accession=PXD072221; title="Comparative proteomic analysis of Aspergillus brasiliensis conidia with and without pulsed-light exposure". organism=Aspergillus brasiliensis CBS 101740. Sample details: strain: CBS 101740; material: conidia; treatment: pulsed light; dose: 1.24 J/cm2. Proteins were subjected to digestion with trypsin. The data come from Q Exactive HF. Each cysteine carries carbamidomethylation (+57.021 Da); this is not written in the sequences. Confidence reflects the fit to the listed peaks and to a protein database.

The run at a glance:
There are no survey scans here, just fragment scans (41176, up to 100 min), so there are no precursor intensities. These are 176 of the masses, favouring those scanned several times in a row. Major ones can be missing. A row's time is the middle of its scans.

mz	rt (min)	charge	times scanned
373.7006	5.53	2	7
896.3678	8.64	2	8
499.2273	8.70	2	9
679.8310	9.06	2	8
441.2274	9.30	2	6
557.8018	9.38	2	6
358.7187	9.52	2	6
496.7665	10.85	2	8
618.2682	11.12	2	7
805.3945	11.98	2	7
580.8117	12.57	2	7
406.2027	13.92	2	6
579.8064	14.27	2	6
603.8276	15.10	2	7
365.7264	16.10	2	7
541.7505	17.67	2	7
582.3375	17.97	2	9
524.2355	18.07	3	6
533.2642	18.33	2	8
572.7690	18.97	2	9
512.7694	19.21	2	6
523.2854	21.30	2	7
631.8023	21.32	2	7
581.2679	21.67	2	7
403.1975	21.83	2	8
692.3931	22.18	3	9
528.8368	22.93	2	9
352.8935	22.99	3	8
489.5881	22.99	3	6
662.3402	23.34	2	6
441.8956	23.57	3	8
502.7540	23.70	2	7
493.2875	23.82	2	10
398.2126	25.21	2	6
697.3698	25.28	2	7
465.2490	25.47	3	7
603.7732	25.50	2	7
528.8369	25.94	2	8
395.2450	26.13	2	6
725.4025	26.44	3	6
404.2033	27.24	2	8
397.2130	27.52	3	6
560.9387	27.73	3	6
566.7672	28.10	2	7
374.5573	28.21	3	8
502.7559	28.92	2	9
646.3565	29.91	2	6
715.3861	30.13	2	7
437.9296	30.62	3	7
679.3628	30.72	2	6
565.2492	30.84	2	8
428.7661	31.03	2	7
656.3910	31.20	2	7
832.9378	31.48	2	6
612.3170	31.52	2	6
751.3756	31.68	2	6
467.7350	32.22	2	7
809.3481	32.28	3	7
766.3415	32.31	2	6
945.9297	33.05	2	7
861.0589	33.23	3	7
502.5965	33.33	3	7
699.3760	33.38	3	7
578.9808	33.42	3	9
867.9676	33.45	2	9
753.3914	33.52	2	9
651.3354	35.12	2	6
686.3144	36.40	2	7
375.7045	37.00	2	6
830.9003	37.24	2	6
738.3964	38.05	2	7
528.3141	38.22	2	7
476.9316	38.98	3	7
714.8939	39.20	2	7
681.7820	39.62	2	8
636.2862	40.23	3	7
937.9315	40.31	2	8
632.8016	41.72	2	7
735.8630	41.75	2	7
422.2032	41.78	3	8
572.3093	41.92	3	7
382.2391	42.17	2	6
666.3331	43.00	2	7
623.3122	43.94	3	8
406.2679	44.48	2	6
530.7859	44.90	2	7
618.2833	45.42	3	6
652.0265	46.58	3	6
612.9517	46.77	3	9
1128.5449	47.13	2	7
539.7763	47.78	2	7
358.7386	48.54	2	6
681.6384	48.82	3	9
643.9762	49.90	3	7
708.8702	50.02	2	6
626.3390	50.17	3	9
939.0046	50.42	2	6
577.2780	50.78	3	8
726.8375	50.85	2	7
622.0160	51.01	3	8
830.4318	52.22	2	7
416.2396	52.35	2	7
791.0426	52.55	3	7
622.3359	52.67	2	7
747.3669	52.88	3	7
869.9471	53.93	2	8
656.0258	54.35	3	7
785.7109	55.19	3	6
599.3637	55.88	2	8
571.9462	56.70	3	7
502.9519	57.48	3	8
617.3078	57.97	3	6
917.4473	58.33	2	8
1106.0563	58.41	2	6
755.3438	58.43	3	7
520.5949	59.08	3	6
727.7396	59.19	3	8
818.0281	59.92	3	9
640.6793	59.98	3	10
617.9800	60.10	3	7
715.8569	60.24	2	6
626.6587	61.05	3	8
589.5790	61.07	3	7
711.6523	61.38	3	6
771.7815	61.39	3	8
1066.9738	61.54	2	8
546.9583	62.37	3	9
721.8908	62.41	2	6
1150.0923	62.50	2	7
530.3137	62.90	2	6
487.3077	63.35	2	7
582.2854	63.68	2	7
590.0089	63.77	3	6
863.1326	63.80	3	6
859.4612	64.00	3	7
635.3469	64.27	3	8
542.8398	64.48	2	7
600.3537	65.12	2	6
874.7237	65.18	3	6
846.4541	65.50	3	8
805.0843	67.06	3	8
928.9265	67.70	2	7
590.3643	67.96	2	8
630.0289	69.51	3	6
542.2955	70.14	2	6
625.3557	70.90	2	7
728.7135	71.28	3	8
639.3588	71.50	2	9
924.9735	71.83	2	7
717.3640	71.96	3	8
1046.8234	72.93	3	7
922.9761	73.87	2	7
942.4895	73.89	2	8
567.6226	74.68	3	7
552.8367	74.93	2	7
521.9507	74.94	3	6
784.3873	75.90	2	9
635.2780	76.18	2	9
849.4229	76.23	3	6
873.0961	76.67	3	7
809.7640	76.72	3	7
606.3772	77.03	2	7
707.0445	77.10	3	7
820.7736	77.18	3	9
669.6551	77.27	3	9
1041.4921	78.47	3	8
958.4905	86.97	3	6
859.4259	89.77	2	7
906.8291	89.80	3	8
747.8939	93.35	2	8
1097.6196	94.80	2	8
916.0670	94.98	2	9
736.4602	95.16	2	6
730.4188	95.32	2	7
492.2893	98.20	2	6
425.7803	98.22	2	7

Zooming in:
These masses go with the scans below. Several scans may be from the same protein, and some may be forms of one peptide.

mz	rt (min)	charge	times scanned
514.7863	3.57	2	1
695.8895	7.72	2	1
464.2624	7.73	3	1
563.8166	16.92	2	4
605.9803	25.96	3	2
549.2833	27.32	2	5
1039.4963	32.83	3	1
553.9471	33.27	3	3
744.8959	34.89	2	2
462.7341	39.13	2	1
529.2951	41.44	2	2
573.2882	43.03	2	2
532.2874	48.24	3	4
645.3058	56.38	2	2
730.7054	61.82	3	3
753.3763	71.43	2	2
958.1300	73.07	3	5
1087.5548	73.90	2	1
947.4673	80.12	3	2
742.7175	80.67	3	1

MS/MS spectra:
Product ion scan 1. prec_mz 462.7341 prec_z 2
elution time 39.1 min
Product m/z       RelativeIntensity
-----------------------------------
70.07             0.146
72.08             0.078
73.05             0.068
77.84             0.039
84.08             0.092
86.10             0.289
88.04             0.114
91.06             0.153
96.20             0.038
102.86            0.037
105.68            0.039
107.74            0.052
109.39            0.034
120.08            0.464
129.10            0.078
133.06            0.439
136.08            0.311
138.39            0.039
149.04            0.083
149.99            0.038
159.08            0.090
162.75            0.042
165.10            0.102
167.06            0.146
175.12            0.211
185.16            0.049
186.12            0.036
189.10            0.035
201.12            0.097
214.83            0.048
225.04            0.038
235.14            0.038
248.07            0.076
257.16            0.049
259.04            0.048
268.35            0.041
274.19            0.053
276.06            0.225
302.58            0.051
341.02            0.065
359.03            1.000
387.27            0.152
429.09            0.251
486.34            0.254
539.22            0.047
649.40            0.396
Call: DCYVLVR
Probability: 99%
Annotated peaks: y5 649.40; Y immonium 136.08; L/I immonium 86.10; y4 486.34; b2 276.06; y1 175.12; y3 387.27; a1 88.04; V immonium 72.08; a2 248.07; y2 274.19; y2-NH3 257.16

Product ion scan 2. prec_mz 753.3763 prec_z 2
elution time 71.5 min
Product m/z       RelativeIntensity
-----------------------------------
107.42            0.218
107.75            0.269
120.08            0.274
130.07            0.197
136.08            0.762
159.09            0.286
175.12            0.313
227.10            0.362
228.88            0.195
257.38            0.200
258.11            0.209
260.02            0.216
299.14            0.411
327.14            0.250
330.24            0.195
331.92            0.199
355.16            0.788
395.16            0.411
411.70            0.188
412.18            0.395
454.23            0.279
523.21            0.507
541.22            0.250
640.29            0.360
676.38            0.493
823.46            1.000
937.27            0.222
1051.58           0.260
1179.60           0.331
Call: YYQEVFGMTLVR
Probability: 90%
Annotated peaks: y7 823.46; Y immonium 136.08; y6 676.38; a2 299.14; y10 1179.60; y1 175.12; F immonium 120.08; y9 1051.58; b2 327.14; internal-QE 258.11

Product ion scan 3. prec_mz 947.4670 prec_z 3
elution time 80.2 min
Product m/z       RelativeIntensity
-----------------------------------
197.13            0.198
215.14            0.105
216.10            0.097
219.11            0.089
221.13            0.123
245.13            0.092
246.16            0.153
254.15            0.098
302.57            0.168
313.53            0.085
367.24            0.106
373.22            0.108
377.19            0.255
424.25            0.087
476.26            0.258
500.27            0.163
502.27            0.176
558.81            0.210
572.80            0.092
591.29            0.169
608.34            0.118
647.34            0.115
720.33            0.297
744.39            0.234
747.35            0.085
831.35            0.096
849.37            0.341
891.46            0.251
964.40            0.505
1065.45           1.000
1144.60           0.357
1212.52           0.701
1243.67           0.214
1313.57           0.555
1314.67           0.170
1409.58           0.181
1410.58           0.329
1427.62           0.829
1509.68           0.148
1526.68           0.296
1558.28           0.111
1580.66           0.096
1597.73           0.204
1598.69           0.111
Call: LMKEEIFGPVVAVNTFTDEEDVMAR
Probability: 99%
Annotated peaks: y9 1065.45; y12 1427.62; y10 1212.52; y11 1313.57; y8 964.40; b10 1144.60; y7 849.37; y12-NH3 1410.58; y6 720.33; y13 1526.68; y4 476.26; y3 377.19; b7 891.46; b6 744.39; b11 1243.67; y14 1597.73; internal-PV 197.13; y12-H2O 1409.58; b4 502.27; y5 591.29; internal-KEEI 500.27; y2 246.16; b3 373.22; internal-GPV 254.15; internal-NT 216.10; y14-NH3 1580.66; y7-H2O 831.35; b10++ 572.80; b2 245.13

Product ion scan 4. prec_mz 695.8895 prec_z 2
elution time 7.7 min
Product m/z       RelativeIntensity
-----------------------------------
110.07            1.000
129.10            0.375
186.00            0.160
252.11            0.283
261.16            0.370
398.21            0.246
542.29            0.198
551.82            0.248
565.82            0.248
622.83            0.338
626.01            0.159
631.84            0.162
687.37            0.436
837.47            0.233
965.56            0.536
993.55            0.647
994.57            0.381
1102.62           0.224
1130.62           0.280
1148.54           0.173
Call: TFHRPVVGVHNK
Probability: 90%
Annotated peaks: H immonium 110.07; b9 993.55; a9 965.56; prec-NH3++ 687.37; y1-H2O 129.10; y2 261.16; b11++ 622.83; internal-HN 252.11; b10 1130.62; b10++ 565.82; y3 398.21; b7 837.47; a10 1102.62; b4 542.29

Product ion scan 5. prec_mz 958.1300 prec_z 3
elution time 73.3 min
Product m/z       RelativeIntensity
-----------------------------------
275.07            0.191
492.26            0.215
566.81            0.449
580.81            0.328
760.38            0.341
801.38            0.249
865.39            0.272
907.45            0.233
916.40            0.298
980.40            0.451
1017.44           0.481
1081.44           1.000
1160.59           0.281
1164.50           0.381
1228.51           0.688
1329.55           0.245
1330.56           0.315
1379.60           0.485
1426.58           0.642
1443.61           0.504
Call: LM[+15.9949]KEEIFGPVVAVNTFTDEEDVM[+15.9949]AR
Probability: 90%
Annotated peaks: y9 1081.44; y10 1228.51; y12-NH3 1426.58; y12 1443.61; y12-CH4SO 1379.60; y9-CH4SO 1017.44; y8 980.40; b6 760.38; b10++ 580.81; y11 isotope 1330.56; y8-CH4SO 916.40; b10 1160.59; y7 865.39; y11 1329.55; b7 907.45; y4 492.26

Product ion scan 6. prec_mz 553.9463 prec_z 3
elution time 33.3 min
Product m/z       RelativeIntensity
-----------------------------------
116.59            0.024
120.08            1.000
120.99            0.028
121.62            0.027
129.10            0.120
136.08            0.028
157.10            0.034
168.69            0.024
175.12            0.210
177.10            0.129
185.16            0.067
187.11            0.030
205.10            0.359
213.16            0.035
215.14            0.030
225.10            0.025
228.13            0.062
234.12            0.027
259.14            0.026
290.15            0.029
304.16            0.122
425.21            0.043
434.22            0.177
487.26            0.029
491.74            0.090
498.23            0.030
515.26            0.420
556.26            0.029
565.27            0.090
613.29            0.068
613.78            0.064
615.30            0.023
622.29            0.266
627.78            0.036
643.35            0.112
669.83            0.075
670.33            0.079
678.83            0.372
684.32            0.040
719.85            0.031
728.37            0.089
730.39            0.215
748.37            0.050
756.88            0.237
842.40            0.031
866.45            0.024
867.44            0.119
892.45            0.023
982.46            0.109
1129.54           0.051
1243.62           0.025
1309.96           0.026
Call: FGVLNFDHSKPQDR
Probability: 99%
Annotated peaks: F immonium 120.08; y4 515.26; y11++ 678.83; b2 205.10; y10++ 622.29; y13++ 756.88; y6 730.39; y1 175.12; y7++ 434.22; a2 177.10; b3 304.16; internal-GV-CO 129.10; y7 867.44; y5 643.35; y8 982.46; y9++ 565.27; y8++ 491.74; y12++ 728.37; y11-NH3++ 670.33; y11-H2O++ 669.83; y10-H2O++ 613.29; internal-VL-CO 185.16; y10-NH3++ 613.78; internal-LN 228.13; y9 1129.54; y13-NH3++ 748.37; y7-H2O++ 425.21; internal-VL 213.16; internal-GV 157.10; y12-NH3++ 719.85; y4-NH3 498.23; y2 290.15; y9-H2O++ 556.26; internal-HS 225.10

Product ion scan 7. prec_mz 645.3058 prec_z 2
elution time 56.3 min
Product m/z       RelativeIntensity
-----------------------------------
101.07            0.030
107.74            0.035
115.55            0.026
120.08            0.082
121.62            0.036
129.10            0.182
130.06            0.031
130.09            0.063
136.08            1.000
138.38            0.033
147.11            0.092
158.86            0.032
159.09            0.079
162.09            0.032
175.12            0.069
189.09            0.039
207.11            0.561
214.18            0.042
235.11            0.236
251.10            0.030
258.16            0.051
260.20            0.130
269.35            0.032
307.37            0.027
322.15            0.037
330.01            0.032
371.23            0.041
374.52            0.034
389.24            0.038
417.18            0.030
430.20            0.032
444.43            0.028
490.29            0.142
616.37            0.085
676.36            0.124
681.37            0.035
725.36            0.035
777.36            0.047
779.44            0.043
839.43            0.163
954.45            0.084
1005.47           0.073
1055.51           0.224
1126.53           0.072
Call: YATDYWTELK
Probability: 99%
Annotated peaks: Y immonium 136.08; a2 207.11; b2 235.11; y8 1055.51; y1-H2O 129.10; y6 839.43; y4 490.29; y2 260.20; y5 676.36; y1 147.11; y7 954.45; W immonium 159.09; y9 1126.53; y1-NH3 130.09; y3-H2O 371.23; y3 389.24; internal-WTE 417.18

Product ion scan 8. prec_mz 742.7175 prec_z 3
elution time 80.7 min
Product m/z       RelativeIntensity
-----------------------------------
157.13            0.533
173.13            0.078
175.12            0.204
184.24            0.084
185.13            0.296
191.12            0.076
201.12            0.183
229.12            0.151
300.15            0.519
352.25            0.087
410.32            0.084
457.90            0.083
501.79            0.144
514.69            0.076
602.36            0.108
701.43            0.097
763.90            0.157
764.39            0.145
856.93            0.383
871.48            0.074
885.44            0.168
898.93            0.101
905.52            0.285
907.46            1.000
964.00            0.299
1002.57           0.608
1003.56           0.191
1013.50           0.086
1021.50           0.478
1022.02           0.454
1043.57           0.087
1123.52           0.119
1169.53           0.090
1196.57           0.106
Call: ALDITGESSLNTPGFVNISLR with a sodium ion in place of a proton (+21.982 Da) (unlocalised)
Probability: 90%
Annotated peaks: y17++ 907.46; y9 1002.57; a2 157.13; b3 300.15; y19++ 1021.50; y16++ 856.93; y18++ 964.00; b2 185.13; y8 905.52; y1 175.12; internal-SL 201.12; internal-LD 229.12; y9++ 501.79; b11 1123.52; y5 602.36; y6 701.43; internal-SL-CO 173.13

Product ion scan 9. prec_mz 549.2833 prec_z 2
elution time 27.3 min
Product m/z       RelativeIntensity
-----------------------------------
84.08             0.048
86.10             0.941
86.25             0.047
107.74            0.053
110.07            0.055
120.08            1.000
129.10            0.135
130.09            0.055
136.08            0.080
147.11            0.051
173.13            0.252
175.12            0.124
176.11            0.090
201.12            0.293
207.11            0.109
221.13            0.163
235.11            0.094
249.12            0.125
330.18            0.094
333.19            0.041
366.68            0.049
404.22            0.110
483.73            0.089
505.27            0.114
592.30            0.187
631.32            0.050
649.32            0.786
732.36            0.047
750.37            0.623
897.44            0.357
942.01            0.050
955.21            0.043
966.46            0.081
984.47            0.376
Call: ISFTGSTATGR
Probability: 90%
Runners-up: LSFTGSTATGR, 5%
Annotated peaks (top candidate): F immonium 120.08; L/I immonium 86.10; y7 649.32; y8 750.37; y10 984.47; y9 897.44; b2 201.12; a2 173.13; y6 592.30; internal-FT-CO 221.13; internal-FT 249.12; y1 175.12; y5 505.27; y4 404.22; internal-SF-CO 207.11; internal-SF 235.11; b3-H2O 330.18; y10-H2O++ 483.73; y10-H2O 966.46; y7-H2O 631.32; y8-H2O++ 366.68; y8-H2O 732.36; y3 333.19

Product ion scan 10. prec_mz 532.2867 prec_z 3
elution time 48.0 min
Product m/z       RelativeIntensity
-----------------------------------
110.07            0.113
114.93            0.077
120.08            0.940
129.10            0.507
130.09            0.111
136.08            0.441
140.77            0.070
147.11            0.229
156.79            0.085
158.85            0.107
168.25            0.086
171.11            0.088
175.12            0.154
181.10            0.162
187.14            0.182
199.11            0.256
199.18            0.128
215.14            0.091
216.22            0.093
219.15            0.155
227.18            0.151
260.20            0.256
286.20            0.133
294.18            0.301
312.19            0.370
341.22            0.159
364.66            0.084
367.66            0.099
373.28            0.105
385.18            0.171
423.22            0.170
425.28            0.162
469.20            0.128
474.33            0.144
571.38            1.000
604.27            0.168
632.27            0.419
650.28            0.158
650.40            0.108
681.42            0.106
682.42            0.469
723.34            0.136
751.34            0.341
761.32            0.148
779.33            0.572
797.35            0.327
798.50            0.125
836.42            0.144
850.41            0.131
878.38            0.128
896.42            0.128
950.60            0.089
Call: EGDKGYFVQPTILK
Probability: 99%
Annotated peaks: y5 571.38; F immonium 120.08; b7-H2O 779.33; y1-H2O 129.10; y6-NH3 682.42; Y immonium 136.08; b6-H2O 632.27; internal-PTI 312.19; b7 797.35; internal-PTI-H2O 294.18; internal-PT 199.11; y2 260.20; y1 147.11; y3++ 187.14; internal-PTIL 425.28; internal-PT-H2O 181.10; y6-H2O++ 341.22; b6 650.28; internal-IL 227.18; y4 474.33; y5++ 286.20; b5-H2O 469.20; internal-IL-CO 199.18; b8 896.42; y7 798.50; y1-NH3 130.09; y6-H2O 681.42; y3 373.28; internal-PT-CO 171.11

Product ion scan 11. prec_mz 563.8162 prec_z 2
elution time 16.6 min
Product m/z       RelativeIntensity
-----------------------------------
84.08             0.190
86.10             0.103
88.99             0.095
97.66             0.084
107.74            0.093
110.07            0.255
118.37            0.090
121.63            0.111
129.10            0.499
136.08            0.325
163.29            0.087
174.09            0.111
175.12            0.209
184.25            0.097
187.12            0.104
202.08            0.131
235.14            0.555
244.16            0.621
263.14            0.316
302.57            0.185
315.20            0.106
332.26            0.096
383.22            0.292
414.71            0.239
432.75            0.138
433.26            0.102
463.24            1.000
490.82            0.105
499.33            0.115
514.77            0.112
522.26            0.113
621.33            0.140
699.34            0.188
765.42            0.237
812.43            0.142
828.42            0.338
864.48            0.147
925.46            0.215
Call: VYVHEAIAPK
Probability: 99%
Annotated peaks: y2 244.16; a2 235.14; y1-H2O 129.10; Y immonium 136.08; b2 263.14; y7++ 383.22; H immonium 110.07; y7 765.42; K-NH3 immonium 84.08; b6 699.34; y8 864.48; b7 812.43; y8++ 432.75; y5 499.33; y3 315.20; L/I immonium 86.10

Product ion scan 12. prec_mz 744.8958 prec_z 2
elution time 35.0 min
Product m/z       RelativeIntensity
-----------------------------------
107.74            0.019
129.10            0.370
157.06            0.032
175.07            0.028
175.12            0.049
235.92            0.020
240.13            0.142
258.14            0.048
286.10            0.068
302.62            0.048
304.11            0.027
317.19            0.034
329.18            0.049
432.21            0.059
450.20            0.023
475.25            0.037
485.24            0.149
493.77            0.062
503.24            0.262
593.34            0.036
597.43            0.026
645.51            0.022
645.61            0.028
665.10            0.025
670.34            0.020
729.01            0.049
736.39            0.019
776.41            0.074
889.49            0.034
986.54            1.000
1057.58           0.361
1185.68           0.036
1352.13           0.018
Call: SSEKAPLSCLVAAR
Probability: 99%
Annotated peaks: y9 986.54; y10 1057.58; b5 503.24; b5-H2O 485.24; internal-EK-H2O 240.13; y7 776.41; b3-H2O 286.10; y9++ 493.77; b4 432.21; internal-EKA 329.18; y1 175.12; internal-EK 258.14; a5 475.25; y11 1185.68; y11++ 593.34; y8 889.49; y3 317.19; b2-H2O 157.06; b2 175.07; b3 304.11

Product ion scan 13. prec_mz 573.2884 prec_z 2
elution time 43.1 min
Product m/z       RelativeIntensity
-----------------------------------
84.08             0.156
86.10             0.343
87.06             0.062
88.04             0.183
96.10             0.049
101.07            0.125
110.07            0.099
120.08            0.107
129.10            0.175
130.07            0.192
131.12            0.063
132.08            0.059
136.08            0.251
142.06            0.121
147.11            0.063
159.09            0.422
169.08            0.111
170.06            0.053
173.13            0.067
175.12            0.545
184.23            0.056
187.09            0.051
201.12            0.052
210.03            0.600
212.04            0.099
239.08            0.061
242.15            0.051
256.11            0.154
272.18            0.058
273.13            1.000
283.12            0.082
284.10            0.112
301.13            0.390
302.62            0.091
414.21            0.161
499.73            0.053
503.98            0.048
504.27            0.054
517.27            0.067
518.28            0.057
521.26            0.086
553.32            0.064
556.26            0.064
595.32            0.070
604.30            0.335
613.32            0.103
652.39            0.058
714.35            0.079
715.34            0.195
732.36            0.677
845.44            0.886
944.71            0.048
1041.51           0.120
Call: NWLQSNIDR
Probability: 99%
Annotated peaks: a2 273.13; y7 845.44; y6 732.36; y1 175.12; W immonium 159.09; b2 301.13; L/I immonium 86.10; y5 604.30; y6-NH3 715.34; D immonium 88.04; b3 414.21; Q immonium 101.07; b2-NH3 284.10; b2-H2O 283.12; y6-H2O 714.35; y4 517.27; a1 87.06; internal-LQ 242.15

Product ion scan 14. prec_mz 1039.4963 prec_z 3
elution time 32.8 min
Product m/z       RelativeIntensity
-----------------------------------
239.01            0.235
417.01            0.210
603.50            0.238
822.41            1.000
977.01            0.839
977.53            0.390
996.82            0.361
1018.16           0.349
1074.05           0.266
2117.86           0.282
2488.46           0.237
Call: STMTEM[+15.9949]GQSGHPLVPGTTRGPQADAAQFAR via the M+1 peak
Probability: 30%
Runners-up: STM[+15.9949]TEMGQSGHPLVPGTTRGPQADAAQFAR via the M+1 peak, 30%
Annotated peaks (top candidate): y16++ 822.41; y19++ 977.01; y21++ 1074.05

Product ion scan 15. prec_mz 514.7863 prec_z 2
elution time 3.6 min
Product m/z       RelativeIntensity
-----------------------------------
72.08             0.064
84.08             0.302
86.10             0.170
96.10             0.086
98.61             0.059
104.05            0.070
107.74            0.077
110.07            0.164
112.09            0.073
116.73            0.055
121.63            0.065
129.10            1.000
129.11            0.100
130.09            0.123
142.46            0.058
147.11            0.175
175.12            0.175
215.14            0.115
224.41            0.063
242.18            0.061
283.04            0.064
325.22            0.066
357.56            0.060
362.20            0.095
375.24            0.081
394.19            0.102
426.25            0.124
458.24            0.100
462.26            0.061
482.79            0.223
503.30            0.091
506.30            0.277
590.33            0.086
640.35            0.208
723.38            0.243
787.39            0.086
Call: LKM[+15.9949]HQLSR
Probability: 95%
Annotated peaks: K-NH3 immonium 84.08; y6-CH4SO 723.38; prec-CH4SO++ 482.79; y5 640.35; y1 175.12; L/I immonium 86.10; H immonium 110.07; y7-CH4SO++ 426.25; y6++ 394.19; R immonium 129.11; y7++ 458.24; y6-CH4SO++ 362.20; y4 503.30; y6 787.39; y3 375.24; R-NH3 immonium 112.09; M immonium 104.05; b3-CH4SO 325.22; b2 242.18

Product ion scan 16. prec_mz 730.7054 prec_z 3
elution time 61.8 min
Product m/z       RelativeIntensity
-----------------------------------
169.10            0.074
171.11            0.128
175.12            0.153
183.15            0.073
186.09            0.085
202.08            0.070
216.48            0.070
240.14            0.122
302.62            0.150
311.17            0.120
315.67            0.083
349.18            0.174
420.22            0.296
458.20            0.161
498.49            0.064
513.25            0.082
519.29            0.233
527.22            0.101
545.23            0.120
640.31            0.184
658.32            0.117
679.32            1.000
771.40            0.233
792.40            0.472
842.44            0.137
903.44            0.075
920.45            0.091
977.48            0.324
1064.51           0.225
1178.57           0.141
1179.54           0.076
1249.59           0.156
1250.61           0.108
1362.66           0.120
Call: AVPAAAM[+15.9949]SILANSGQICVASSR
Probability: 99%
Annotated peaks: y6 679.32; y7 792.40; y9 977.48; y4 420.22; y5 519.29; y10 1064.51; y3 349.18; internal-PAAAM[+15.9949] 458.20; y12 1249.59; y1 175.12; y11 1178.57; b2 171.11; internal-PAA 240.14; internal-PAAAM[+15.9949]S 545.23; y13 1362.66; internal-PAAA 311.17; y8 920.45; internal-AN 186.09; y8-NH3 903.44; internal-PA 169.10; internal-NS 202.08

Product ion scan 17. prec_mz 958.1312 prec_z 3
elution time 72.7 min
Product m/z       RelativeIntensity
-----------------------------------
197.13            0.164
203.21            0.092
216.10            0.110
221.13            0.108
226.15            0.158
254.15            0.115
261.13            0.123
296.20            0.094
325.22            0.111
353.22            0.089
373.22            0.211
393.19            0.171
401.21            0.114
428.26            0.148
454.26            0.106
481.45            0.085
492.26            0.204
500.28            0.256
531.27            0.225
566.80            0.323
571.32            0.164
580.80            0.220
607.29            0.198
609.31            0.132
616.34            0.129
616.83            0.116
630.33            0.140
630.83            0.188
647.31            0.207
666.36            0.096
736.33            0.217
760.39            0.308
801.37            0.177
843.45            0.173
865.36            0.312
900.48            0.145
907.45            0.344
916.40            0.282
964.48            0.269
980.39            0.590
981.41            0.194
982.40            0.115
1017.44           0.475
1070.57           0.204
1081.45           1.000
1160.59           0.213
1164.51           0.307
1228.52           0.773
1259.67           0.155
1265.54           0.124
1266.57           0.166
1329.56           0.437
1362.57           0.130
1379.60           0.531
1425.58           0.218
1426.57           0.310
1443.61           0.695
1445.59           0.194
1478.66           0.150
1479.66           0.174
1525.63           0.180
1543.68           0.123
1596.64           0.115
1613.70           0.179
The same precursor as scan 5. Recurring here: scan 5's b10, b10++, y4, y8, y9, y10, y11 and y12.
Call: LM[+15.9949]KEEIFGPVVAVNTFTDEEDVM[+15.9949]AR
Probability: 99%
Annotated peaks: y9 1081.45; y10 1228.52; y12 1443.61; y8 980.39; y12-CH4SO 1379.60; y9-CH4SO 1017.44; y11 1329.56; b7 907.45; y7 865.36; y12-NH3 1426.57; b6 760.39; y10-CH4SO 1164.51; y8-CH4SO 916.40; b8 964.48; b9++ 531.27; b10++ 580.80; y12-H2O 1425.58; y6 736.33; b10 1160.59; b5 647.31; y4 492.26; y5 607.29; b11++ isotope 630.83; y13-NH3 1525.63; y14 1613.70; y7-CH4SO 801.37; y13-CH4SO isotope 1479.66; b7-CH4SO 843.45; y3 393.19; b2-CH4SO 197.13; b11 1259.67; y13-CH4SO 1478.66; y4-CH4SO 428.26; b8-CH4SO 900.48; b11++ 630.33; b2 261.13; internal-GPV 254.15; internal-FGPV 401.21; internal-NT 216.10; b4-CH4SO 454.26; internal-PVV 296.20; internal-GPVV 353.22

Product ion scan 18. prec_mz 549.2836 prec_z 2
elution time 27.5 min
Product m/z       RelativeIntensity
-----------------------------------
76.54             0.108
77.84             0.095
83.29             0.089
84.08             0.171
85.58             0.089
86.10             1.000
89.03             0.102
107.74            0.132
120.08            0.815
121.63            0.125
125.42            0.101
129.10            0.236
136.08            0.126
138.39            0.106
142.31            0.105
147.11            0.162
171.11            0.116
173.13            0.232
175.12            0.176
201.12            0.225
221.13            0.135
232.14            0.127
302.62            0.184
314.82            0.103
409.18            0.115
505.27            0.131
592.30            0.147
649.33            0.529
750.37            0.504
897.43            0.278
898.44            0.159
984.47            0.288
Same precursor as scan 9 and at about the same time. The peaks in common include scan 9's b2, y1, y5, y6, y7, y8 and y10.
Call: ISFTGSTATGR
Probability: 90%
Runners-up: LSFTGSTATGR, 5%
Annotated peaks (top candidate): L/I immonium 86.10; F immonium 120.08; y7 649.33; y8 750.37; y10 984.47; a2 173.13; b2 201.12; y1 175.12; y6 592.30; y5 505.27; y2 232.14

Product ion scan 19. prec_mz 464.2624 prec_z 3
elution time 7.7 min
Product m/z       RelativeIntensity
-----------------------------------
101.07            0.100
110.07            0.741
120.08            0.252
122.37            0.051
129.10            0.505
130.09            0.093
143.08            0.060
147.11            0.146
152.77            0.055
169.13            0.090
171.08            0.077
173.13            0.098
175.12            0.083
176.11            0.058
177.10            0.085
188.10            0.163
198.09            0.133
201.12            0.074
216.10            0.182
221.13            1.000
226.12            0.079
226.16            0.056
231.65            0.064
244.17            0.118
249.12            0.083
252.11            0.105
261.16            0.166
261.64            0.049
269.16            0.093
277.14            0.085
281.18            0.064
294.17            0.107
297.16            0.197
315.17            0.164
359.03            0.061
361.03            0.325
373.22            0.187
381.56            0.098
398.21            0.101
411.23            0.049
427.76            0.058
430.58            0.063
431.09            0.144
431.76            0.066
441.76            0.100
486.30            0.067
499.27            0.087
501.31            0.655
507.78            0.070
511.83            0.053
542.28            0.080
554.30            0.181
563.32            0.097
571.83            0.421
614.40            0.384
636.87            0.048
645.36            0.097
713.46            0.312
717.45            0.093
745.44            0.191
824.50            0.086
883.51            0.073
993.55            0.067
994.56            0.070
Same neutral mass as scan 4, at another charge and at about the same time. The peaks in common include that scan's b4, b9, y2 and y3.
Call: TFHRPVVGVHNK
Probability: 99%
Annotated peaks: a2 221.13; H immonium 110.07; y1-H2O 129.10; y10++ 571.83; F immonium 120.08; y5 554.30; y2 261.16; y1 147.11; y3 398.21; y10+++ 381.56; y10-NH3++ 563.32; y11++ 645.36; y1-NH3 130.09; b2 249.12; b4 542.28; b9 isotope 994.56; b9 993.55; y11+++ 430.58

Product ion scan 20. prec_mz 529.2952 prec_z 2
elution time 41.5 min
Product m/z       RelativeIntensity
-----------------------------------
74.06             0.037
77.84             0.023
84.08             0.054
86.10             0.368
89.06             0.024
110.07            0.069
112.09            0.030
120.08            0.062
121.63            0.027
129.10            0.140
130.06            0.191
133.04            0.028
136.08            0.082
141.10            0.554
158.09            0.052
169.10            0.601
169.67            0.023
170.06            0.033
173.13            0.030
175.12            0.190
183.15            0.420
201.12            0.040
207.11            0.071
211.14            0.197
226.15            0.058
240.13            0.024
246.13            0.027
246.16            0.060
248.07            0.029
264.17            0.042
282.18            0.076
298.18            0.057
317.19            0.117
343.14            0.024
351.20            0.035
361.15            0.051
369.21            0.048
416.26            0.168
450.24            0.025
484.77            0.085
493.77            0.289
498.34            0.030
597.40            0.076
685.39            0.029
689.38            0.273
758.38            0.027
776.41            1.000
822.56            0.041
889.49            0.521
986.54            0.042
Against scan 12, this peptide measures about 431.20 Da lighter. Recurring here: that scan's y1, y3, y7, y8, y9 and y9++.
Call: APLSCLVAAR
Probability: 99%
Annotated peaks: y7 776.41; b2 169.10; a2 141.10; y8 889.49; internal-PL-CO 183.15; L/I immonium 86.10; y9++ 493.77; y6 689.38; internal-PL 211.14; y1 175.12; y4 416.26; y3 317.19; y9-H2O++ 484.77; b3 282.18; y2 246.16; internal-PLS 298.18; y1-NH3 158.09; internal-LSC 361.15; b4 369.21; y9 986.54; b3-H2O 264.17; internal-LS 201.12; b4-H2O 351.20; internal-LS-CO 173.13; R-NH3 immonium 112.09; internal-SC 248.07; C(cam) immonium 133.04

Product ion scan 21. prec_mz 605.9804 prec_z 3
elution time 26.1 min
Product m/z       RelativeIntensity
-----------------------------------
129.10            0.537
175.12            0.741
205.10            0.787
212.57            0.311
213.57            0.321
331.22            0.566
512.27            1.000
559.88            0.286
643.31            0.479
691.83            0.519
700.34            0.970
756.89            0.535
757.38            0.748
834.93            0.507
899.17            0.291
Against scan 6, this peptide measures about 156.10 Da heavier. Recurring here: that scan's b2 and y1. Shifted by that mass, divided by the ion's charge: that scan's y7++ to 512.27 (y8++ here), y9++ to 643.31 (y10++ here), y10++ to 700.34 (y11++ here), y11++ to 756.89 (y12++ here), y13++ to 834.93 (y14++ here).
Call: FGVLNFDHSKPQDRR
Probability: 99%
Annotated peaks: y8++ 512.27; y11++ 700.34; b2 205.10; y12++ isotope 757.38; y1 175.12; y2 331.22; y12++ 756.89; y11-NH3++ 691.83; y14++ 834.93; y10++ 643.31

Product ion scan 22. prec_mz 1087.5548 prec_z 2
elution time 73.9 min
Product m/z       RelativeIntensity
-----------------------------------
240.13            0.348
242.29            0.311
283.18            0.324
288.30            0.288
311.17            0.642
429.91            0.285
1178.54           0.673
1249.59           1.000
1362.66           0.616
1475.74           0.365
Call: AVPAAAMSILANSGQICVASSR
Probability: 60%
Annotated peaks: y12 1249.59; y11 1178.54; internal-PAAA 311.17; y13 1362.66; y14 1475.74; internal-PAA 240.13

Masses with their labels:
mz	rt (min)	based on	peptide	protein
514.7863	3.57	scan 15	LKM[+15.9949]HQLSR	DUF676 domain-containing protein (A0A1L9URE2)
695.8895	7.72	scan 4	TFHRPVVGVHNK	DUF676 domain-containing protein (A0A1L9URE2)
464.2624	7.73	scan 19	TFHRPVVGVHNK	DUF676 domain-containing protein (A0A1L9URE2)
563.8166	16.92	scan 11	VYVHEAIAPK	aldehyde dehydrogenase (NAD(+)) (A0A1L9U790)
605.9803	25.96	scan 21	FGVLNFDHSKPQDRR	DUF676 domain-containing protein (A0A1L9URE2)
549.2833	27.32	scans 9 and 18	ISFTGSTATGR	aldehyde dehydrogenase (NAD(+)) (A0A1L9U790)
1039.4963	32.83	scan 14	STMTEM[+15.9949]GQSGHPLVPGTTRGPQADAAQFAR via the M+1 peak (only a guess)	aldehyde dehydrogenase (NAD(+)) (A0A1L9U790), if the peptide is right
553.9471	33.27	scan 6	FGVLNFDHSKPQDR	DUF676 domain-containing protein (A0A1L9URE2)
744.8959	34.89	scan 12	SSEKAPLSCLVAAR	aldehyde dehydrogenase (NAD(+)) (A0A1L9U790)
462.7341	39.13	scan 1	DCYVLVR	DUF676 domain-containing protein (A0A1L9URE2)
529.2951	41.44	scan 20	APLSCLVAAR	aldehyde dehydrogenase (NAD(+)) (A0A1L9U790)
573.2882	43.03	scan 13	NWLQSNIDR	DUF676 domain-containing protein (A0A1L9URE2)
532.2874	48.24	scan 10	EGDKGYFVQPTILK	aldehyde dehydrogenase (NAD(+)) (A0A1L9U790)
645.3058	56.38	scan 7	YATDYWTELK	aldehyde dehydrogenase (NAD(+)) (A0A1L9U790)
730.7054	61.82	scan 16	AVPAAAM[+15.9949]SILANSGQICVASSR	aldehyde dehydrogenase (NAD(+)) (A0A1L9U790)
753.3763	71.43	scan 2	YYQEVFGMTLVR	Lactoylglutathione lyase (A0A1L9V154)
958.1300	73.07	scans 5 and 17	LM[+15.9949]KEEIFGPVVAVNTFTDEEDVM[+15.9949]AR	aldehyde dehydrogenase (NAD(+)) (A0A1L9U790)
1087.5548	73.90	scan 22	AVPAAAMSILANSGQICVASSR (uncertain)	aldehyde dehydrogenase (NAD(+)) (A0A1L9U790), if the peptide is right
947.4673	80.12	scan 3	LMKEEIFGPVVAVNTFTDEEDVMAR	aldehyde dehydrogenase (NAD(+)) (A0A1L9U790)
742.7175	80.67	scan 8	ALDITGESSLNTPGFVNISLR and a sodium ion in place of a proton (+21.982 Da), position not fixed by the fragments	aldehyde dehydrogenase (NAD(+)) (A0A1L9U790)

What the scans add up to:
- Scans 1, 4, 6, 13, 15, 19 and 21: 6 peptides of DUF676 domain-containing protein (ASPBRDRAFT_171236, A0A1L9URE2). These scans cover residues 158-166, 170-181, 207-213, 314-328 and 431-438 of its 450 residues.
- Scans 3, 5, 7, 8, 9, 10, 11, 12, 16, 17, 18 and 20: 9 peptides of aldehyde dehydrogenase (NAD(+)) (ASPBRDRAFT_33923, A0A1L9U790). These scans cover residues 128-148, 185-198, 233-243, 278-309, 367-380, 388-412 and 474-483 of its 489 residues. Scans 14 and 22 may belong here too.